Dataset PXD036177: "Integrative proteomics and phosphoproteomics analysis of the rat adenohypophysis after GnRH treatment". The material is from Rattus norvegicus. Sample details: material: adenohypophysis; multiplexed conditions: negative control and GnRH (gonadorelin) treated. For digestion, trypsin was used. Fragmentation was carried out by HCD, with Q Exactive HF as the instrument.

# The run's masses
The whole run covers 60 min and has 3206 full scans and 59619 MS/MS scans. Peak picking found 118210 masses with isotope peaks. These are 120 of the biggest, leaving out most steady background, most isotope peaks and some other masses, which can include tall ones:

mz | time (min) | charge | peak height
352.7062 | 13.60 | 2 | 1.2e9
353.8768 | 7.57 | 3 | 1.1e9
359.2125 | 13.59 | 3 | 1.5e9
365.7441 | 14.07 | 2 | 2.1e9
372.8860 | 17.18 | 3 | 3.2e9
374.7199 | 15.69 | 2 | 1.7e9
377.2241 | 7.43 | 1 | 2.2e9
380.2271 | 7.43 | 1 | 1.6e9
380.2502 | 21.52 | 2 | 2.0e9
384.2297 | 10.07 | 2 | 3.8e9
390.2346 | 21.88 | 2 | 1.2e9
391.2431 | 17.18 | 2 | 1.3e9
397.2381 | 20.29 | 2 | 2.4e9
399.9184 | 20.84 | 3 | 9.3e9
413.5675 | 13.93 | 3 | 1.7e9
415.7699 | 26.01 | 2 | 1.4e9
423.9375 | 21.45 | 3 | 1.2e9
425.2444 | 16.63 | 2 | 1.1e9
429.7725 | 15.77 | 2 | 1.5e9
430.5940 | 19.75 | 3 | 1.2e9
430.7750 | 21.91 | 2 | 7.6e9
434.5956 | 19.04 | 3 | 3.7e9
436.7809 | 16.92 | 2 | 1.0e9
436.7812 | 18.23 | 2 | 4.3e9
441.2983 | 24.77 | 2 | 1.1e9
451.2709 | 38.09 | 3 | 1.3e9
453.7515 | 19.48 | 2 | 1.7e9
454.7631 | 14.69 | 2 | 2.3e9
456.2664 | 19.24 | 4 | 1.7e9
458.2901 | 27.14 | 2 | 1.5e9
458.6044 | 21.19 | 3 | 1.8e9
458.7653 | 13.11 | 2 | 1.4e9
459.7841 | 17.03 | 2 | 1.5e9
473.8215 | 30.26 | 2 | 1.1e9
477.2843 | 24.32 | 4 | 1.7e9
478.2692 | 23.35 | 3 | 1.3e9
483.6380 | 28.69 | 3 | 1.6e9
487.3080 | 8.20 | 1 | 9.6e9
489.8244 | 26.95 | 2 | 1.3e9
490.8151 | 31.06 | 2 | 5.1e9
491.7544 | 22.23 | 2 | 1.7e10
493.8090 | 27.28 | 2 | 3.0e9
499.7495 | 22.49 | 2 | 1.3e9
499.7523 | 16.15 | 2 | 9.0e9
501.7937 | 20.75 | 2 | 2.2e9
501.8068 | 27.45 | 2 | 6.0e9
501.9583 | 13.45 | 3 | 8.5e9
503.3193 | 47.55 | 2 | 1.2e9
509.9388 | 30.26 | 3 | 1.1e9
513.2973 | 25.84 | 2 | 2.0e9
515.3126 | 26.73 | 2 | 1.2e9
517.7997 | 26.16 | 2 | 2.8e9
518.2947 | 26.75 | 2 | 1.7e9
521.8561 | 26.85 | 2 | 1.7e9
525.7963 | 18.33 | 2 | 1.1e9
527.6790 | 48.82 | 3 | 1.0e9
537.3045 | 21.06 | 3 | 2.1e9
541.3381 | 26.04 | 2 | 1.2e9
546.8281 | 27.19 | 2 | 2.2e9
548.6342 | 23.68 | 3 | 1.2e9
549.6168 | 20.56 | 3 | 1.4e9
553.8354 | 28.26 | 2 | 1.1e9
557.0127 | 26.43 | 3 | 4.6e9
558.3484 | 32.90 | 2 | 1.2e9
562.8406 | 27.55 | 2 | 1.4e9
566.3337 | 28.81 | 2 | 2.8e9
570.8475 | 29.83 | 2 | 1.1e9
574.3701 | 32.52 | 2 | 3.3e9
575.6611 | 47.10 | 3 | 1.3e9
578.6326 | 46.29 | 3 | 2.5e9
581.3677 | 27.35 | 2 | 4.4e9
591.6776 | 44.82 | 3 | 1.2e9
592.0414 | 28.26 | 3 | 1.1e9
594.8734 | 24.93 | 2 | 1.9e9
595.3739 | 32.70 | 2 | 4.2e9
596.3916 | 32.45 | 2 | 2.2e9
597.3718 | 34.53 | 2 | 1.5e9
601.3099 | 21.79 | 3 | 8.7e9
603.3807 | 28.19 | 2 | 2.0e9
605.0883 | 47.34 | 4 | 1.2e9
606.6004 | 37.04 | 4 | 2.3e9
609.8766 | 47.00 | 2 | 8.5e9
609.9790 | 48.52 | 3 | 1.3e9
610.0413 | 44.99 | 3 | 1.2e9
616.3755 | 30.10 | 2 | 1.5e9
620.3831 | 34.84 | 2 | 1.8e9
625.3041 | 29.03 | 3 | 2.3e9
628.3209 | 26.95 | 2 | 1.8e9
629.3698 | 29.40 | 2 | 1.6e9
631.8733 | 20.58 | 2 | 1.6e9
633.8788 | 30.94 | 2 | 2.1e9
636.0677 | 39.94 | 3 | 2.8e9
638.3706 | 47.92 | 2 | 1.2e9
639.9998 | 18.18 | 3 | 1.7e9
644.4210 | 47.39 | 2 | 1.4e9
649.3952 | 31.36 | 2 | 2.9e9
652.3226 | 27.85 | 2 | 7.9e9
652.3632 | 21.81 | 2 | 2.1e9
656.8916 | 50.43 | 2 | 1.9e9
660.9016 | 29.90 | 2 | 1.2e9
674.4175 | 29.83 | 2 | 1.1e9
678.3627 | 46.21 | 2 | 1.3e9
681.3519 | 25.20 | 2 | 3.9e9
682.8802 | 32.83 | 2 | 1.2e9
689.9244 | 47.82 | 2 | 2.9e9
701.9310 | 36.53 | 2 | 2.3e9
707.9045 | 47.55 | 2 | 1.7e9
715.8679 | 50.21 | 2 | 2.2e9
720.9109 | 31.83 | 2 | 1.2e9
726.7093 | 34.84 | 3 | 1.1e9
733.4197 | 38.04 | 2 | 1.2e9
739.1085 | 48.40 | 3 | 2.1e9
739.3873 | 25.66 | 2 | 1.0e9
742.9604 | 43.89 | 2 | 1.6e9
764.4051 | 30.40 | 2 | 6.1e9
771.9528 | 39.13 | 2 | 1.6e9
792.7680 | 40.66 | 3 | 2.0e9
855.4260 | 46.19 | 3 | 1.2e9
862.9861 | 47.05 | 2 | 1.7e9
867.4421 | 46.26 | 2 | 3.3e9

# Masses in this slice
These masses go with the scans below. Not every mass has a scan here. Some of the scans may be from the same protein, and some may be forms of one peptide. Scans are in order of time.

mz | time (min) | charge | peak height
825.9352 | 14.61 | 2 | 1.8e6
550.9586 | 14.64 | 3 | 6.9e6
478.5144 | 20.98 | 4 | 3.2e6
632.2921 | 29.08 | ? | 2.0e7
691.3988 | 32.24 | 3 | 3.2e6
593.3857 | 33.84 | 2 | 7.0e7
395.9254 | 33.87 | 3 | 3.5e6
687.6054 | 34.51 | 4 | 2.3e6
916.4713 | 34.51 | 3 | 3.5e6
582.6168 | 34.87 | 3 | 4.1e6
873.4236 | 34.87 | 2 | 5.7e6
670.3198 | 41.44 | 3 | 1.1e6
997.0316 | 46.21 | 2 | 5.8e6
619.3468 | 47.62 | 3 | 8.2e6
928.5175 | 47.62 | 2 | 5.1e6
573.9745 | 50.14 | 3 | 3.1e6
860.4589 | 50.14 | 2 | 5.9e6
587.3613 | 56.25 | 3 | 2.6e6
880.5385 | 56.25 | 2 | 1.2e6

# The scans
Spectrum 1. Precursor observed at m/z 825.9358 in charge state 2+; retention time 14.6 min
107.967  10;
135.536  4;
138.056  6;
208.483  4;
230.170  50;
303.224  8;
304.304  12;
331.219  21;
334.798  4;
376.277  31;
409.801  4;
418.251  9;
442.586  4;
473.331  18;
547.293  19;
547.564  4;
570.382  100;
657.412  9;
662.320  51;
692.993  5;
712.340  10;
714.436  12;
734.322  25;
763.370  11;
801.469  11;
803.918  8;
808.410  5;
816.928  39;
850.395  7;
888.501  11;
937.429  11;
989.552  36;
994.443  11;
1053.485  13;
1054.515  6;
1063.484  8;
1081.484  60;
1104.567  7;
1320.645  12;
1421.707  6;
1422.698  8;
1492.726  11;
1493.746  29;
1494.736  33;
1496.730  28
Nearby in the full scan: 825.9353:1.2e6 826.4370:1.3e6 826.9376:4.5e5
Shortlist:
  [TMT6plex]-TSEDTSSGSPPK[TMT6plex] 99%
Explained peaks: 376.277 -> y1+ +K[TMT6plex]; 473.331 -> y2+ +P; 570.382 -> y3+ +P; 657.412 -> y4+ +S; 714.436 -> y5+ +G; 801.469 -> y6+ +S; 888.501 -> y7+ +S; 989.552 -> y8+ +T; 1104.567 -> y9+ +D; 1320.645 -> y11+ +SE; 331.219 -> b1+ +[TMT6plex]-T; 418.251 -> b2+ +S; 547.293 -> b3+ +E; 662.320 -> b4+ +D; 763.370 -> b5+ +T; 850.395 -> b6+ +S; 937.429 -> b7+ +S; 994.443 -> b8+ +G; 1081.484 -> b9+ +S; 1063.484 -> b9-H2O+; 303.224 -> a1+; 1053.485 -> a9+; 816.928 -> precursor-H2O++; 230.170 -> whole tag

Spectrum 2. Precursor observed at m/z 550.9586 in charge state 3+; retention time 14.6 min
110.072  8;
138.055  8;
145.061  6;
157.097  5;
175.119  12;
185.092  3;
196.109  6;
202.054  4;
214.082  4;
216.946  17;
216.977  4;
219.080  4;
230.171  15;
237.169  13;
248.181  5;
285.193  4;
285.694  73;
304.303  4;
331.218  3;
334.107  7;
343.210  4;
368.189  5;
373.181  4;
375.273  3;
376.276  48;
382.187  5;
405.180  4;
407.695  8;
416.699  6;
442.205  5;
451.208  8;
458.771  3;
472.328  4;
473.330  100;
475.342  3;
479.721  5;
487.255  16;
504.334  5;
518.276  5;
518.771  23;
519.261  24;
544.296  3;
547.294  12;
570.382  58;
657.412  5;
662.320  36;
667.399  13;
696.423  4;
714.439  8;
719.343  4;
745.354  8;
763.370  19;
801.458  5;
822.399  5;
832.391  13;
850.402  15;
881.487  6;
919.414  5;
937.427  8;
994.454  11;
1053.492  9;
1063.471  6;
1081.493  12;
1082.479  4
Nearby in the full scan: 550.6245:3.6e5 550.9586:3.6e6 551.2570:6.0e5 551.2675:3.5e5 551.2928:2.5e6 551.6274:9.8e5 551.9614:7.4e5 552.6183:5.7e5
Same neutral mass as scan 1, in a different charge state and at about the same time. Shared peaks include scan 1's b7+, b8+, b9+, y1+, y2+, y3+, y4+ and y5+.
Shortlist:
  [TMT6plex]-TSEDTSSGSPPK[TMT6plex] 99%
Explained peaks: 376.276 -> y1+ +K[TMT6plex]; 473.330 -> y2+ +P; 237.169 -> y2++; 570.382 -> y3+ +P; 285.694 -> y3++; 657.412 -> y4+ +S; 714.439 -> y5+ +G; 331.218 -> b1+ +[TMT6plex]-T; 547.294 -> b3+ +SE; 662.320 -> b4+ +D; 763.370 -> b5+ +T; 850.402 -> b6+ +S; 937.427 -> b7+ +S; 994.454 -> b8+ +G; 1081.493 -> b9+ +S; 696.423 -> y5-H2O+; 745.354 -> b5-H2O+; 832.391 -> b6-H2O+; 919.414 -> b7-H2O+; 1063.471 -> b9-H2O+; 1053.492 -> a9+; 145.061 -> internal-SG; 157.097 -> internal-SP-CO; 185.092 -> internal-SP; 230.171 -> whole tag

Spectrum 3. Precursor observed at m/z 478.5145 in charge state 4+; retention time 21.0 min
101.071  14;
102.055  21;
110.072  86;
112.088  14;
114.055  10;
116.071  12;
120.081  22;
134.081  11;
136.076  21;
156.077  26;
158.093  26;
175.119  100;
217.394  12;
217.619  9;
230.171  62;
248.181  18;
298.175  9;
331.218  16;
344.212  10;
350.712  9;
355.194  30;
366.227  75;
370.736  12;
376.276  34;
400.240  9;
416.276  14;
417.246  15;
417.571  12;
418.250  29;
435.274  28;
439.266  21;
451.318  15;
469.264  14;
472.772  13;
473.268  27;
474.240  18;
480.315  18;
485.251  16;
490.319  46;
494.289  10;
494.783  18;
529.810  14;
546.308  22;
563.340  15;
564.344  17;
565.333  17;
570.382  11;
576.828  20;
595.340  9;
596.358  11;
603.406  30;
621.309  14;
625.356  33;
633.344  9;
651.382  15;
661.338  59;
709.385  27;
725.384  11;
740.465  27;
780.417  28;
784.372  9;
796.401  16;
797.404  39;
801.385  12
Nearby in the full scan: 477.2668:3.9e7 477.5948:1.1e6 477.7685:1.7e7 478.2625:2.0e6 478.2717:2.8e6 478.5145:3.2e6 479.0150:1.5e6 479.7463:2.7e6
Shortlist:
  [TMT6plex]-TSQDPFQHHINK[TMT6plex] via the M+1 peak 99%
Explained peaks: 376.276 -> y1+ +K[TMT6plex]; 490.319 -> y2+ +N; 603.406 -> y3+ +I; 740.465 -> y4+ +H; 370.736 -> y4++; 439.266 -> y5++ +H; 576.828 -> y7++ +FQ; 625.356 -> y8++ +P; 331.218 -> b1+ +[TMT6plex]-T; 418.250 -> b2+ +S; 546.308 -> b3+ +Q; 661.338 -> b4+ +D; 474.240 -> b10+++; 494.783 -> y6-NH3++; 400.240 -> b2-H2O+; 633.344 -> a4+; 101.071 -> imm. Q; 110.072 -> imm. H; 120.081 -> imm. F; 230.171 -> whole tag

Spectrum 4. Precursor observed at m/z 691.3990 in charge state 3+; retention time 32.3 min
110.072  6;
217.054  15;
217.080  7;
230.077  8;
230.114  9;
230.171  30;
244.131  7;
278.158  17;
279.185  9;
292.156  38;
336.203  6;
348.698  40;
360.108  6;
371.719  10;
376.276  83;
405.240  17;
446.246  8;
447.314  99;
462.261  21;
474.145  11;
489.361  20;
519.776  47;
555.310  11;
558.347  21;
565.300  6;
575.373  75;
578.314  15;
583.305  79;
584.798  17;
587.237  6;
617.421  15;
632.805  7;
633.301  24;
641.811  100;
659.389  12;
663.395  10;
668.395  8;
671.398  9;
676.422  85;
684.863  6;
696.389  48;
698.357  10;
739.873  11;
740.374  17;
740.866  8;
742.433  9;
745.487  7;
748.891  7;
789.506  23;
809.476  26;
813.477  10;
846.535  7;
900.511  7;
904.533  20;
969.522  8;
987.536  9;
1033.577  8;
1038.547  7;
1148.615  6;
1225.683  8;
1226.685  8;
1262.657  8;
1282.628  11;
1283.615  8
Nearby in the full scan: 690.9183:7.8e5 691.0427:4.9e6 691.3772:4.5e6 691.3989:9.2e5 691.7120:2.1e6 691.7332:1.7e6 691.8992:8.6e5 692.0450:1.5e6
Shortlist:
  [TMT6plex]-EIQAAASSPAATQQLK[TMT6plex] 90%
Explained peaks: 376.276 -> y1+ +K[TMT6plex]; 489.361 -> y2+ +L; 617.421 -> y3+ +Q; 745.487 -> y4+ +Q; 846.535 -> y5+ +T; 671.398 -> b4+; 742.433 -> b5+ +A; 813.477 -> b6+ +A; 900.511 -> b7+ +S; 987.536 -> b8+ +S; 1226.685 -> b11+ +PAA; 969.522 -> b8-H2O+; 230.171 -> whole tag

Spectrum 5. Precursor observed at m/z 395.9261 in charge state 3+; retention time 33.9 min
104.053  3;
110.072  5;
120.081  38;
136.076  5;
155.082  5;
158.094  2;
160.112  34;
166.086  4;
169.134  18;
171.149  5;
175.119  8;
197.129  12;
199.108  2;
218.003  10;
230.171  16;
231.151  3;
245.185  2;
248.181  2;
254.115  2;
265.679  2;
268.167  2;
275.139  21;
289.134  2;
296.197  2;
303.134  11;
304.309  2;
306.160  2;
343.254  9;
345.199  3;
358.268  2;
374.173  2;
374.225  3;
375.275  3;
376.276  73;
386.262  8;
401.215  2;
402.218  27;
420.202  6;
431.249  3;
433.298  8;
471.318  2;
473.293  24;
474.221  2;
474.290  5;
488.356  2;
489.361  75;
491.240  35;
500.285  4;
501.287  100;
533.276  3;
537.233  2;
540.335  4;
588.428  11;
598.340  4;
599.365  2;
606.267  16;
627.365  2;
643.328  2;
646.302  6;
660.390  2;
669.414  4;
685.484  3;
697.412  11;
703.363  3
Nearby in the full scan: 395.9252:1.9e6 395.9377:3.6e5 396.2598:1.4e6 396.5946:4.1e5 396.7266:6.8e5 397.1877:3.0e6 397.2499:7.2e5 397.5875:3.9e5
Shortlist:
  [TMT6plex]-DGVPVIK[TMT6plex] 98%
Explained peaks: 376.276 -> y1+ +K[TMT6plex]; 489.361 -> y2+ +I; 245.185 -> y2++; 588.428 -> y3+ +V; 685.484 -> y4+ +P; 345.199 -> b1+ +[TMT6plex]-D; 402.218 -> b2+ +G; 501.287 -> b3+ +V; 598.340 -> b4+ +P; 697.412 -> b5+ +V; 358.268 -> y1-H2O+; 374.225 -> a2+; 473.293 -> a3+; 669.414 -> a5+; 169.134 -> internal-VP-CO; 197.129 -> internal-VP; 296.197 -> internal-VPV; 230.171 -> whole tag

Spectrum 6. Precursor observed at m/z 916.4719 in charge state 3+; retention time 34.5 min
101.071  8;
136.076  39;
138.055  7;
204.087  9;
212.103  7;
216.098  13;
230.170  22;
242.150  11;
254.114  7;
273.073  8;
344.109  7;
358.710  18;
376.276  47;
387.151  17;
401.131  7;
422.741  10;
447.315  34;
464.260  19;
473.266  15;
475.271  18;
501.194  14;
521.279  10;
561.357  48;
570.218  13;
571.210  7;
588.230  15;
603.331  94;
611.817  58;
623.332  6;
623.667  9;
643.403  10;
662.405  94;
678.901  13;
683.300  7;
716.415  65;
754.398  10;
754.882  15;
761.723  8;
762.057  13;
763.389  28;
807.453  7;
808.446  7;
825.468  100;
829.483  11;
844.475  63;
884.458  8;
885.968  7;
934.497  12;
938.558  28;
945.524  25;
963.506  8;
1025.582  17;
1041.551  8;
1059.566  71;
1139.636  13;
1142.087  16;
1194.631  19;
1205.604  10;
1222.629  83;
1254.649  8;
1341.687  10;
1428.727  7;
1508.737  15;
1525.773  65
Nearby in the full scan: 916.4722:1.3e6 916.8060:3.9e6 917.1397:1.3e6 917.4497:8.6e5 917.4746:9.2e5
Shortlist:
  [TMT6plex]-SSAQLQTNYPSSDNSLYTNAK[TMT6plex] 99%
Explained peaks: 376.276 -> y1+ +K[TMT6plex]; 447.315 -> y2+ +A; 561.357 -> y3+ +N; 662.405 -> y4+ +T; 825.468 -> y5+ +Y; 938.558 -> y6+ +L; 1025.582 -> y7+ +S; 1139.636 -> y8+ +N; 1254.649 -> y9+ +D; 1341.687 -> y10+ +S; 1428.727 -> y11+ +S; 1525.773 -> y12+ +P; 763.389 -> y12++; 475.271 -> b3+ +[TMT6plex]-SSA; 603.331 -> b4+ +Q; 716.415 -> b5+ +L; 844.475 -> b6+ +Q; 945.524 -> b7+ +T; 1059.566 -> b8+ +N; 1222.629 -> b9+ +Y; 807.453 -> y5-H2O+; 808.446 -> y5-NH3+; 1508.737 -> y12-NH3+; 754.882 -> y12-NH3++; 1041.551 -> b8-H2O+; 1205.604 -> b9-NH3+; 1194.631 -> a9+; 216.098 -> internal-TN; 242.150 -> internal-QL; 387.151 -> internal-PSSD; 501.194 -> internal-PSSDN; 588.230 -> internal-PSSDNS; 101.071 -> imm. Q; 136.076 -> imm. Y; 230.170 -> whole tag

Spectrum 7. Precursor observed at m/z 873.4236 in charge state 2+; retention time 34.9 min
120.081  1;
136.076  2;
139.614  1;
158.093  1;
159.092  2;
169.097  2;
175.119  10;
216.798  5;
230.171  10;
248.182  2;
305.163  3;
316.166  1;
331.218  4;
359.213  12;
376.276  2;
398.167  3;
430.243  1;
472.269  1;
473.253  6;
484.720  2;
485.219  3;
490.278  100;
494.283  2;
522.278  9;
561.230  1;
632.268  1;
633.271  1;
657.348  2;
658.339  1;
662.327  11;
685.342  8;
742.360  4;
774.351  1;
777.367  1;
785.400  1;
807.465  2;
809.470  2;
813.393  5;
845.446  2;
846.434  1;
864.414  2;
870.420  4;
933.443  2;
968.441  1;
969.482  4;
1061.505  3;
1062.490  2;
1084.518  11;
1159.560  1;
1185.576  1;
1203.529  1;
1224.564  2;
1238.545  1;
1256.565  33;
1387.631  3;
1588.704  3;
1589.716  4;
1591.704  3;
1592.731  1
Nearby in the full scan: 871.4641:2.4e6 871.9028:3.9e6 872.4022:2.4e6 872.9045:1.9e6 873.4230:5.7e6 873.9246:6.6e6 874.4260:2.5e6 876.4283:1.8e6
Shortlist:
  [TMT6plex]-EYYGAGVDGDPAFR 99%
Explained peaks: 175.119 -> y1+ +R; 490.278 -> y4+ +PAF; 662.327 -> y6+ +GD; 933.443 -> y9+ +GVD; 1061.505 -> y11+ +GA; 1224.564 -> y12+ +Y; 1387.631 -> y13+ +Y; 359.213 -> b1+ +[TMT6plex]-E; 522.278 -> b2+ +Y; 685.342 -> b3+ +Y; 742.360 -> b4+ +G; 813.393 -> b5+ +A; 870.420 -> b6+ +G; 969.482 -> b7+ +V; 1084.518 -> b8+ +D; 1256.565 -> b10+ +GD; 158.093 -> y1-NH3+; 305.163 -> y2-NH3+; 472.269 -> y4-H2O+; 473.253 -> y4-NH3+; 1238.545 -> b10-H2O+; 331.218 -> a1+; 494.283 -> a2+; 657.348 -> a3+; 785.400 -> a5+; 864.414 -> precursor-H2O++; 169.097 -> internal-PA; 316.166 -> internal-PAF; 120.081 -> imm. F; 136.076 -> imm. Y; 230.171 -> whole tag

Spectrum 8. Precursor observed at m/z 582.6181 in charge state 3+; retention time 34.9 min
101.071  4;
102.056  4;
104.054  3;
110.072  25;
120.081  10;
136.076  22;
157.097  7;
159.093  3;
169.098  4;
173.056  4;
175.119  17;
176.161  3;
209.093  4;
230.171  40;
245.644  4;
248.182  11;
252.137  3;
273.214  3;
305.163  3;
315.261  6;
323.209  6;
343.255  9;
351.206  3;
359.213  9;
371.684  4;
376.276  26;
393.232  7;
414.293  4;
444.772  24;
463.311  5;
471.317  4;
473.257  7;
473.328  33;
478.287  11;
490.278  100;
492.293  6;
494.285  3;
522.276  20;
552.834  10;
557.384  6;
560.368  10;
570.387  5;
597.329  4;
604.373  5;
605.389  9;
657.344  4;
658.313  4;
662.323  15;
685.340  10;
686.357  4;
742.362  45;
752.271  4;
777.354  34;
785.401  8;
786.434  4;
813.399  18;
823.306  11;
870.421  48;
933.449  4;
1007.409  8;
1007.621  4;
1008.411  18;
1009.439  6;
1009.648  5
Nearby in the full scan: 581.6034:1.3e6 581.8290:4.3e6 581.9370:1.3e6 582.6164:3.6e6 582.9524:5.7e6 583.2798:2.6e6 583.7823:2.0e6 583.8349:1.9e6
The same neutral mass as scan 7, at another charge and at about the same time. The peaks in common include scan 7's b3+, b4+, b5+, b6+, y1+, y4+, y6+ and y9+.
Shortlist:
  [TMT6plex]-EYYGAGVDGDPAFR 99%
Explained peaks: 175.119 -> y1+ +R; 490.278 -> y4+ +PAF; 245.644 -> y4++; 662.323 -> y6+ +GD; 777.354 -> y7+ +D; 933.449 -> y9+ +GV; 359.213 -> b1+ +[TMT6plex]-E; 522.276 -> b2+ +Y; 685.340 -> b3+ +Y; 742.362 -> b4+ +G; 813.399 -> b5+ +A; 870.421 -> b6+ +G; 305.163 -> y2-NH3+; 494.285 -> a2+; 657.344 -> a3+; 785.401 -> a5+; 157.097 -> internal-GV; 169.098 -> internal-PA; 173.056 -> internal-DG; 102.056 -> imm. E; 120.081 -> imm. F; 136.076 -> imm. Y; 230.171 -> whole tag

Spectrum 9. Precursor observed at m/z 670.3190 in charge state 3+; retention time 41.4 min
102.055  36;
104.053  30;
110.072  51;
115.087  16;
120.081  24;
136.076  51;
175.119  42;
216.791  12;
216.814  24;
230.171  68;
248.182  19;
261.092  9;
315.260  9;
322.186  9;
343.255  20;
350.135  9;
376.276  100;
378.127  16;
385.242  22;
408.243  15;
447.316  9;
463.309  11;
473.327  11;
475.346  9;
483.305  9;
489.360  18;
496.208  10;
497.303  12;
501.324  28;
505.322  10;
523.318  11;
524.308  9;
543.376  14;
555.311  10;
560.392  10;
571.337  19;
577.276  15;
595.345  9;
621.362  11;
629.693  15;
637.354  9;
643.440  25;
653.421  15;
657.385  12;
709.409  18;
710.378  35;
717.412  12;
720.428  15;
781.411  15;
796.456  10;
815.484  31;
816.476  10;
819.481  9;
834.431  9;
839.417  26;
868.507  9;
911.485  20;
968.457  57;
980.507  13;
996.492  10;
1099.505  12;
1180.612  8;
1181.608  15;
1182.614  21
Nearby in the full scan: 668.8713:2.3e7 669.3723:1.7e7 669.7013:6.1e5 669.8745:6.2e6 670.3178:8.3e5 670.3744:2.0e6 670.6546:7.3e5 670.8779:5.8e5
Shortlist:
  [TMT6plex]-FFADEEMEGSNM[Oxidation]K[TMT6plex] 99%
Explained peaks: 376.276 -> y1+ +K[TMT6plex]; 523.318 -> y2+ +M[Oxidation]; 637.354 -> y3+ +N; 781.411 -> y5+ +GS; 524.308 -> b2+ +[TMT6plex]-FF; 595.345 -> b3+ +A; 710.378 -> b4+ +D; 839.417 -> b5+ +E; 968.457 -> b6+ +E; 1099.505 -> b7+ +M; 717.412 -> y5-CH4SO+; 102.055 -> imm. E; 104.053 -> imm. M; 120.081 -> imm. F; 230.171 -> whole tag

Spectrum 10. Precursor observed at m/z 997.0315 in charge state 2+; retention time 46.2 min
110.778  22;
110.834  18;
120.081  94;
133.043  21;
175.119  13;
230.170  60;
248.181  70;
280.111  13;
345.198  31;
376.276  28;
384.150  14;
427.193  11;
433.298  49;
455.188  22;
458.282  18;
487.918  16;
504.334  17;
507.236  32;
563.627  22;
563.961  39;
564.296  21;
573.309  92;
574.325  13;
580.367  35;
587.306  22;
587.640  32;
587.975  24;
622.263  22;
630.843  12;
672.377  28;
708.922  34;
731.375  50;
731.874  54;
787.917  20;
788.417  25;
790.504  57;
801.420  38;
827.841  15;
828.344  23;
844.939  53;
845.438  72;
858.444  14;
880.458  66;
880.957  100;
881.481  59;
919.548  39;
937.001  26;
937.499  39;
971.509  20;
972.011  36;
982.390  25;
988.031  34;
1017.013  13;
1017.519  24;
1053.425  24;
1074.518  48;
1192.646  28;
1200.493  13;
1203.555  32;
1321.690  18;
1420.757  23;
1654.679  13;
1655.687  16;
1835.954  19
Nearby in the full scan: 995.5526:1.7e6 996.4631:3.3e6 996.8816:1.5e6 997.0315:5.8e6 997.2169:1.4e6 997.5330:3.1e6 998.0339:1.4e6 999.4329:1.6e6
Shortlist:
  [TMT6plex]-DLDVEGTDEPIFGK[TMT6plex] 99%
Explained peaks: 376.276 -> y1+ +K[TMT6plex]; 433.298 -> y2+ +G; 580.367 -> y3+ +F; 790.504 -> y5+ +PI; 919.548 -> y6+ +E; 1192.646 -> y9+ +GTD; 1321.690 -> y10+ +E; 1420.757 -> y11+ +V; 345.198 -> b1+ +[TMT6plex]-D; 458.282 -> b2+ +L; 573.309 -> b3+ +D; 672.377 -> b4+ +V; 801.420 -> b5+ +E; 858.444 -> b6+ +G; 1074.518 -> b8+ +TD; 1203.555 -> b9+ +E; 988.031 -> precursor-H2O++; 120.081 -> imm. F; 230.170 -> whole tag

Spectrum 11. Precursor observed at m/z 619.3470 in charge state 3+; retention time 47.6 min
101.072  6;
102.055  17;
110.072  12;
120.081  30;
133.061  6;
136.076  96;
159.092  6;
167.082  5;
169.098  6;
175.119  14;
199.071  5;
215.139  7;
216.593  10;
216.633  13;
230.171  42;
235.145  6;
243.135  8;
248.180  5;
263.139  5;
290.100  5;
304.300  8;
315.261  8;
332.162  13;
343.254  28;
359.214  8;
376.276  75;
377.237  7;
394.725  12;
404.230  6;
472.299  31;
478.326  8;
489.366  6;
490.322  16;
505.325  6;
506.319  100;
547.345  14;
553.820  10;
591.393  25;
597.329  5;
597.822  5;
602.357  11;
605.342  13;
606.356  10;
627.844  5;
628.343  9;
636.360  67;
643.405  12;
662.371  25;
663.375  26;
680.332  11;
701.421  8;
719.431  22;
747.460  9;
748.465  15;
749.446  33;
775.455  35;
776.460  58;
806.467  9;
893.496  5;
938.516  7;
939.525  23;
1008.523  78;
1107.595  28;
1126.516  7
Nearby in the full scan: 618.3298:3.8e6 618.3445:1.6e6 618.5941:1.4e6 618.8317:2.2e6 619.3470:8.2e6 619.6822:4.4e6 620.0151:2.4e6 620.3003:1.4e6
Shortlist:
  [TMT6plex]-LGFATSSDVIEMK[TMT6plex] 98%
Explained peaks: 376.276 -> y1+ +K[TMT6plex]; 636.360 -> y3+ +EM; 749.446 -> y4+ +I; 343.254 -> b1+ +[TMT6plex]-L; 547.345 -> b3+ +GF; 719.431 -> b5+ +AT; 806.467 -> b6+ +S; 893.496 -> b7+ +S; 1008.523 -> b8+ +D; 1107.595 -> b9+ +V; 701.421 -> b5-H2O+; 315.261 -> a1+; 290.100 -> internal-SSD; 102.055 -> imm. E; 120.081 -> imm. F; 230.171 -> whole tag

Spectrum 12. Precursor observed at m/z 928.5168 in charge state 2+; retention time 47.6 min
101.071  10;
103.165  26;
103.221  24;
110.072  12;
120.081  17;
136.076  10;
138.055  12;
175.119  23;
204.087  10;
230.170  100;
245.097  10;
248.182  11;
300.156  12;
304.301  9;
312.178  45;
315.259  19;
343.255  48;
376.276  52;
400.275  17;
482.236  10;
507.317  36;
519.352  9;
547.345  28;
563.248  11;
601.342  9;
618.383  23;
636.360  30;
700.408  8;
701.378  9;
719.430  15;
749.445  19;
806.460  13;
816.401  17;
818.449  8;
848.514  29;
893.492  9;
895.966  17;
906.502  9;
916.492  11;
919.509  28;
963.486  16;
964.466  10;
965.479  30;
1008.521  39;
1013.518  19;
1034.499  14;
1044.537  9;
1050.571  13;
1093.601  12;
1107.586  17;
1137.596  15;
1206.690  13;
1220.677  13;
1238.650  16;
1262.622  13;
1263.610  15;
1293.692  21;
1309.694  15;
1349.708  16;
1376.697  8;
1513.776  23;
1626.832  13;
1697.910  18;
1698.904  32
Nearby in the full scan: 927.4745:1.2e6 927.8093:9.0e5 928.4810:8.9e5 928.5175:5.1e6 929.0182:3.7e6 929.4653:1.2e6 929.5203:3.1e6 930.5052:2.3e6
Same neutral mass as scan 11, at another charge and at about the same time. Shared peaks include scan 11's b5+, b6+, b7+, b8+, b9+, y1+, y3+ and y4+.
Shortlist:
  [TMT6plex]-LGFATSSDVIEMK[TMT6plex] 99%
Explained peaks: 376.276 -> y1+ +K[TMT6plex]; 507.317 -> y2+ +M; 636.360 -> y3+ +E; 749.445 -> y4+ +I; 848.514 -> y5+ +V; 1050.571 -> y7+ +SD; 1137.596 -> y8+ +S; 1238.650 -> y9+ +T; 1309.694 -> y10+ +A; 1513.776 -> y12+ +GF; 343.255 -> b1+ +[TMT6plex]-L; 400.275 -> b2+ +G; 547.345 -> b3+ +F; 618.383 -> b4+ +A; 719.430 -> b5+ +T; 806.460 -> b6+ +S; 893.492 -> b7+ +S; 1008.521 -> b8+ +D; 1107.586 -> b9+ +V; 1220.677 -> b10+ +I; 1349.708 -> b11+ +E; 315.259 -> a1+; 519.352 -> a3+; 919.509 -> precursor-H2O++; 120.081 -> imm. F; 230.170 -> whole tag

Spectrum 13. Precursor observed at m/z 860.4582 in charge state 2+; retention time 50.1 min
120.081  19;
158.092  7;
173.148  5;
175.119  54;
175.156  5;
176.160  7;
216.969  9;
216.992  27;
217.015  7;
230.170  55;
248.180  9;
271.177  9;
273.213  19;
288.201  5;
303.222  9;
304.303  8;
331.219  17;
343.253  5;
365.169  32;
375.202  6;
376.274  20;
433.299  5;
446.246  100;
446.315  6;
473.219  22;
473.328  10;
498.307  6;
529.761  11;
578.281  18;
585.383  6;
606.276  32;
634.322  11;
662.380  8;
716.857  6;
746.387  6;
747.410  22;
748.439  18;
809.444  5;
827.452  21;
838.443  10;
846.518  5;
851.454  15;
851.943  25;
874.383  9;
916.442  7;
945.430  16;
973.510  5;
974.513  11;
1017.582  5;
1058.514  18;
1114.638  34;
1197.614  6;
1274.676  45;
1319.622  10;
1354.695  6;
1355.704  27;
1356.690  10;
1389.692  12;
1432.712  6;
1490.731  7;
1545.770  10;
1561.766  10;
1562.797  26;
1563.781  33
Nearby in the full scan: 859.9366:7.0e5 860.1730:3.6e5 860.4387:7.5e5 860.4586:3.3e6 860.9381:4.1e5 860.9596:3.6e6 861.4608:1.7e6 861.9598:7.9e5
Shortlist:
  [TMT6plex]-TDC[Carbamidomethyl]PGNALFNLLR 99%
Explained peaks: 175.119 -> y1+ +R; 288.201 -> y2+ +L; 846.518 -> y7+; 1017.582 -> y9+ +GN; 1114.638 -> y10+ +P; 1274.676 -> y11+ +C[Carbamidomethyl]; 1389.692 -> y12+ +D; 331.219 -> b1+ +[TMT6plex]-T; 446.246 -> b2+ +D; 606.276 -> b3+ +C[Carbamidomethyl]; 874.383 -> b6+ +PGN; 945.430 -> b7+ +A; 1058.514 -> b8+ +L; 1319.622 -> b10+ +FN; 1432.712 -> b11+ +L; 158.092 -> y1-NH3+; 271.177 -> y2-NH3+; 498.307 -> y4-NH3+; 303.222 -> a1+; 578.281 -> a3+; 851.454 -> precursor-H2O++; 851.943 -> precursor-NH3++; 375.202 -> internal-LFN; 120.081 -> imm. F; 230.170 -> whole tag

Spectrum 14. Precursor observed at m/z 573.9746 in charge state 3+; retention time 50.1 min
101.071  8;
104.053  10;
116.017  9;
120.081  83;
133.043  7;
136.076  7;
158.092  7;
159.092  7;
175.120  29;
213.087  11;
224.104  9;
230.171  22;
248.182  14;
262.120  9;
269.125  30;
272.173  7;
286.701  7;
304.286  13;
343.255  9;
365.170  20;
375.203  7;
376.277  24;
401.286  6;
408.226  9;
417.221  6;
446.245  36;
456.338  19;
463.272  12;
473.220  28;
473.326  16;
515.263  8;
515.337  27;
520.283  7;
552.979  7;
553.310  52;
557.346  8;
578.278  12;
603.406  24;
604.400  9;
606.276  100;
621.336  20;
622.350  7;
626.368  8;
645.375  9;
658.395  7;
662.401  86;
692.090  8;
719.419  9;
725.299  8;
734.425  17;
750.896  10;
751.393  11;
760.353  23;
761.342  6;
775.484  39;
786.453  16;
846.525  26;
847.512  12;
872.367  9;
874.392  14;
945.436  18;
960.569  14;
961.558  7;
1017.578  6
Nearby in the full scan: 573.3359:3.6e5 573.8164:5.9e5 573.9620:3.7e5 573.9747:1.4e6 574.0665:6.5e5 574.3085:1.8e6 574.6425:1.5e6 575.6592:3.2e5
Same neutral mass as scan 13, in a different charge state and at about the same time. Recurring here: that scan's b2+, b3+, b6+, b7+, y1+, y7+ and y9+.
Shortlist:
  [TMT6plex]-TDC[Carbamidomethyl]PGNALFNLLR 99%
Explained peaks: 175.120 -> y1+ +R; 401.286 -> y3+ +LL; 515.337 -> y4+ +N; 662.401 -> y5+ +F; 775.484 -> y6+ +L; 846.525 -> y7+ +A; 960.569 -> y8+ +N; 1017.578 -> y9+ +G; 446.245 -> b2+ +[TMT6plex]-TD; 606.276 -> b3+ +C[Carbamidomethyl]; 760.353 -> b5+ +PG; 874.392 -> b6+ +N; 945.436 -> b7+ +A; 158.092 -> y1-NH3+; 645.375 -> y5-NH3+; 578.278 -> a3+; 262.120 -> internal-FN; 269.125 -> internal-PGN; 375.203 -> internal-LFN; 120.081 -> imm. F; 133.043 -> imm. C(cam); 230.171 -> whole tag

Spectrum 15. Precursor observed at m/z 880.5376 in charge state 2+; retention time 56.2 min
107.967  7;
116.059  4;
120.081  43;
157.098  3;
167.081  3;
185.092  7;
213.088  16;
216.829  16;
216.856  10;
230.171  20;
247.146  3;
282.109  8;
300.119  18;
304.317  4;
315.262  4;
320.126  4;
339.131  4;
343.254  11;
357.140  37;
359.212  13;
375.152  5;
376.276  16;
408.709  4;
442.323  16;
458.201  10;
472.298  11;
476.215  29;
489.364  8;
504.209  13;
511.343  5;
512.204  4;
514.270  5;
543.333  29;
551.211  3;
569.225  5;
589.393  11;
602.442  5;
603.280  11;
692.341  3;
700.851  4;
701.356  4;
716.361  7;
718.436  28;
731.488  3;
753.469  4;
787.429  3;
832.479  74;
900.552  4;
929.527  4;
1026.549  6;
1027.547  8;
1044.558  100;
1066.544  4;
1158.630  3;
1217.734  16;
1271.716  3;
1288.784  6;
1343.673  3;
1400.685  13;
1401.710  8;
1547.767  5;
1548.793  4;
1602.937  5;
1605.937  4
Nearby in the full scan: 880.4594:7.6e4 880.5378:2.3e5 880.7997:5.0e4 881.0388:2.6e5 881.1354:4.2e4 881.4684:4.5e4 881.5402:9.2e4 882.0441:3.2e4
Shortlist:
  [TMT6plex]-ELAPLFEELIK[TMT6plex] 99%
Explained peaks: 376.276 -> y1+ +K[TMT6plex]; 489.364 -> y2+ +I; 602.442 -> y3+ +L; 731.488 -> y4+ +E; 1217.734 -> y8+; 1288.784 -> y9+ +A; 359.212 -> b1+ +[TMT6plex]-E; 472.298 -> b2+ +L; 543.333 -> b3+ +A; 753.469 -> b5+ +PL; 900.552 -> b6+ +F; 1158.630 -> b8+ +EE; 1271.716 -> b9+ +L; 120.081 -> imm. F; 230.171 -> whole tag

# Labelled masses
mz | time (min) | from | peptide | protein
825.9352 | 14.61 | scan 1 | [TMT6plex]-TSEDTSSGSPPK[TMT6plex] | Api5
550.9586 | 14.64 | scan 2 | [TMT6plex]-TSEDTSSGSPPK[TMT6plex] | Api5
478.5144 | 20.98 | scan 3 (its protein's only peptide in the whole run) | [TMT6plex]-TSQDPFQHHINK[TMT6plex] via the M+1 peak | Utp25 (rests on one peptide)
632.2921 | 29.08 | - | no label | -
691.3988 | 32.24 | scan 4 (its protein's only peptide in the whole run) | [TMT6plex]-EIQAAASSPAATQQLK[TMT6plex] | Utp25 (rests on one peptide)
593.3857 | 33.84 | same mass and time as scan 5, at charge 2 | [TMT6plex]-DGVPVIK[TMT6plex] | Lamtor3
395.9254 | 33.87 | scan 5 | [TMT6plex]-DGVPVIK[TMT6plex] | Lamtor3
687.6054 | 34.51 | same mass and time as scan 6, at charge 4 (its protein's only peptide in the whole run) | [TMT6plex]-SSAQLQTNYPSSDNSLYTNAK[TMT6plex] | Max (rests on one peptide)
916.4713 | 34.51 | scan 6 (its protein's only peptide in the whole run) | [TMT6plex]-SSAQLQTNYPSSDNSLYTNAK[TMT6plex] | Max (rests on one peptide)
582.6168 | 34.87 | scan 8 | [TMT6plex]-EYYGAGVDGDPAFR | Pglyrp2
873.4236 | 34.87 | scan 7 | [TMT6plex]-EYYGAGVDGDPAFR | Pglyrp2
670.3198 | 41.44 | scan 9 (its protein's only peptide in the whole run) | [TMT6plex]-FFADEEMEGSNM[Oxidation]K[TMT6plex] | Prex2 (rests on one peptide)
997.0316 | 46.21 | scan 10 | [TMT6plex]-DLDVEGTDEPIFGK[TMT6plex] | Mtrex
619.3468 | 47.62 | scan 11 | [TMT6plex]-LGFATSSDVIEMK[TMT6plex] | Mtrex
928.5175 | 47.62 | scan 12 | [TMT6plex]-LGFATSSDVIEMK[TMT6plex] | Mtrex
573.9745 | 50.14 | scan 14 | [TMT6plex]-TDC[Carbamidomethyl]PGNALFNLLR | Pglyrp2
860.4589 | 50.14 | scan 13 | [TMT6plex]-TDC[Carbamidomethyl]PGNALFNLLR | Pglyrp2
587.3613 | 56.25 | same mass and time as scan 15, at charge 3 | [TMT6plex]-ELAPLFEELIK[TMT6plex] | Lamtor3
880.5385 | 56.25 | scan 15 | [TMT6plex]-ELAPLFEELIK[TMT6plex] | Lamtor3

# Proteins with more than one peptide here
- Scans 3 and 4: 2 peptides of U3 small nucleolar RNA-associated protein 25 homolog (Utp25, Q5M9G7). These scans cover residues 190-201 and 207-222 of its 763 residues.
- Scans 5 and 15: 2 peptides of Ragulator complex protein LAMTOR3 (Lamtor3, Q5U204). These scans cover residues 28-34 and 109-119 of its 124 residues.
- Scans 7, 8, 13 and 14: 2 peptides of Peptidoglycan recognition protein 2 (Pglyrp2, M0R485). These scans cover residues 274-287 and 500-512 of its 522 residues.
- Scans 10, 11 and 12: 2 peptides of Exosome RNA helicase MTR4 (Mtrex, A0A8I5ZXU0). These scans cover residues 65-78 and 861-873 of its 1109 residues.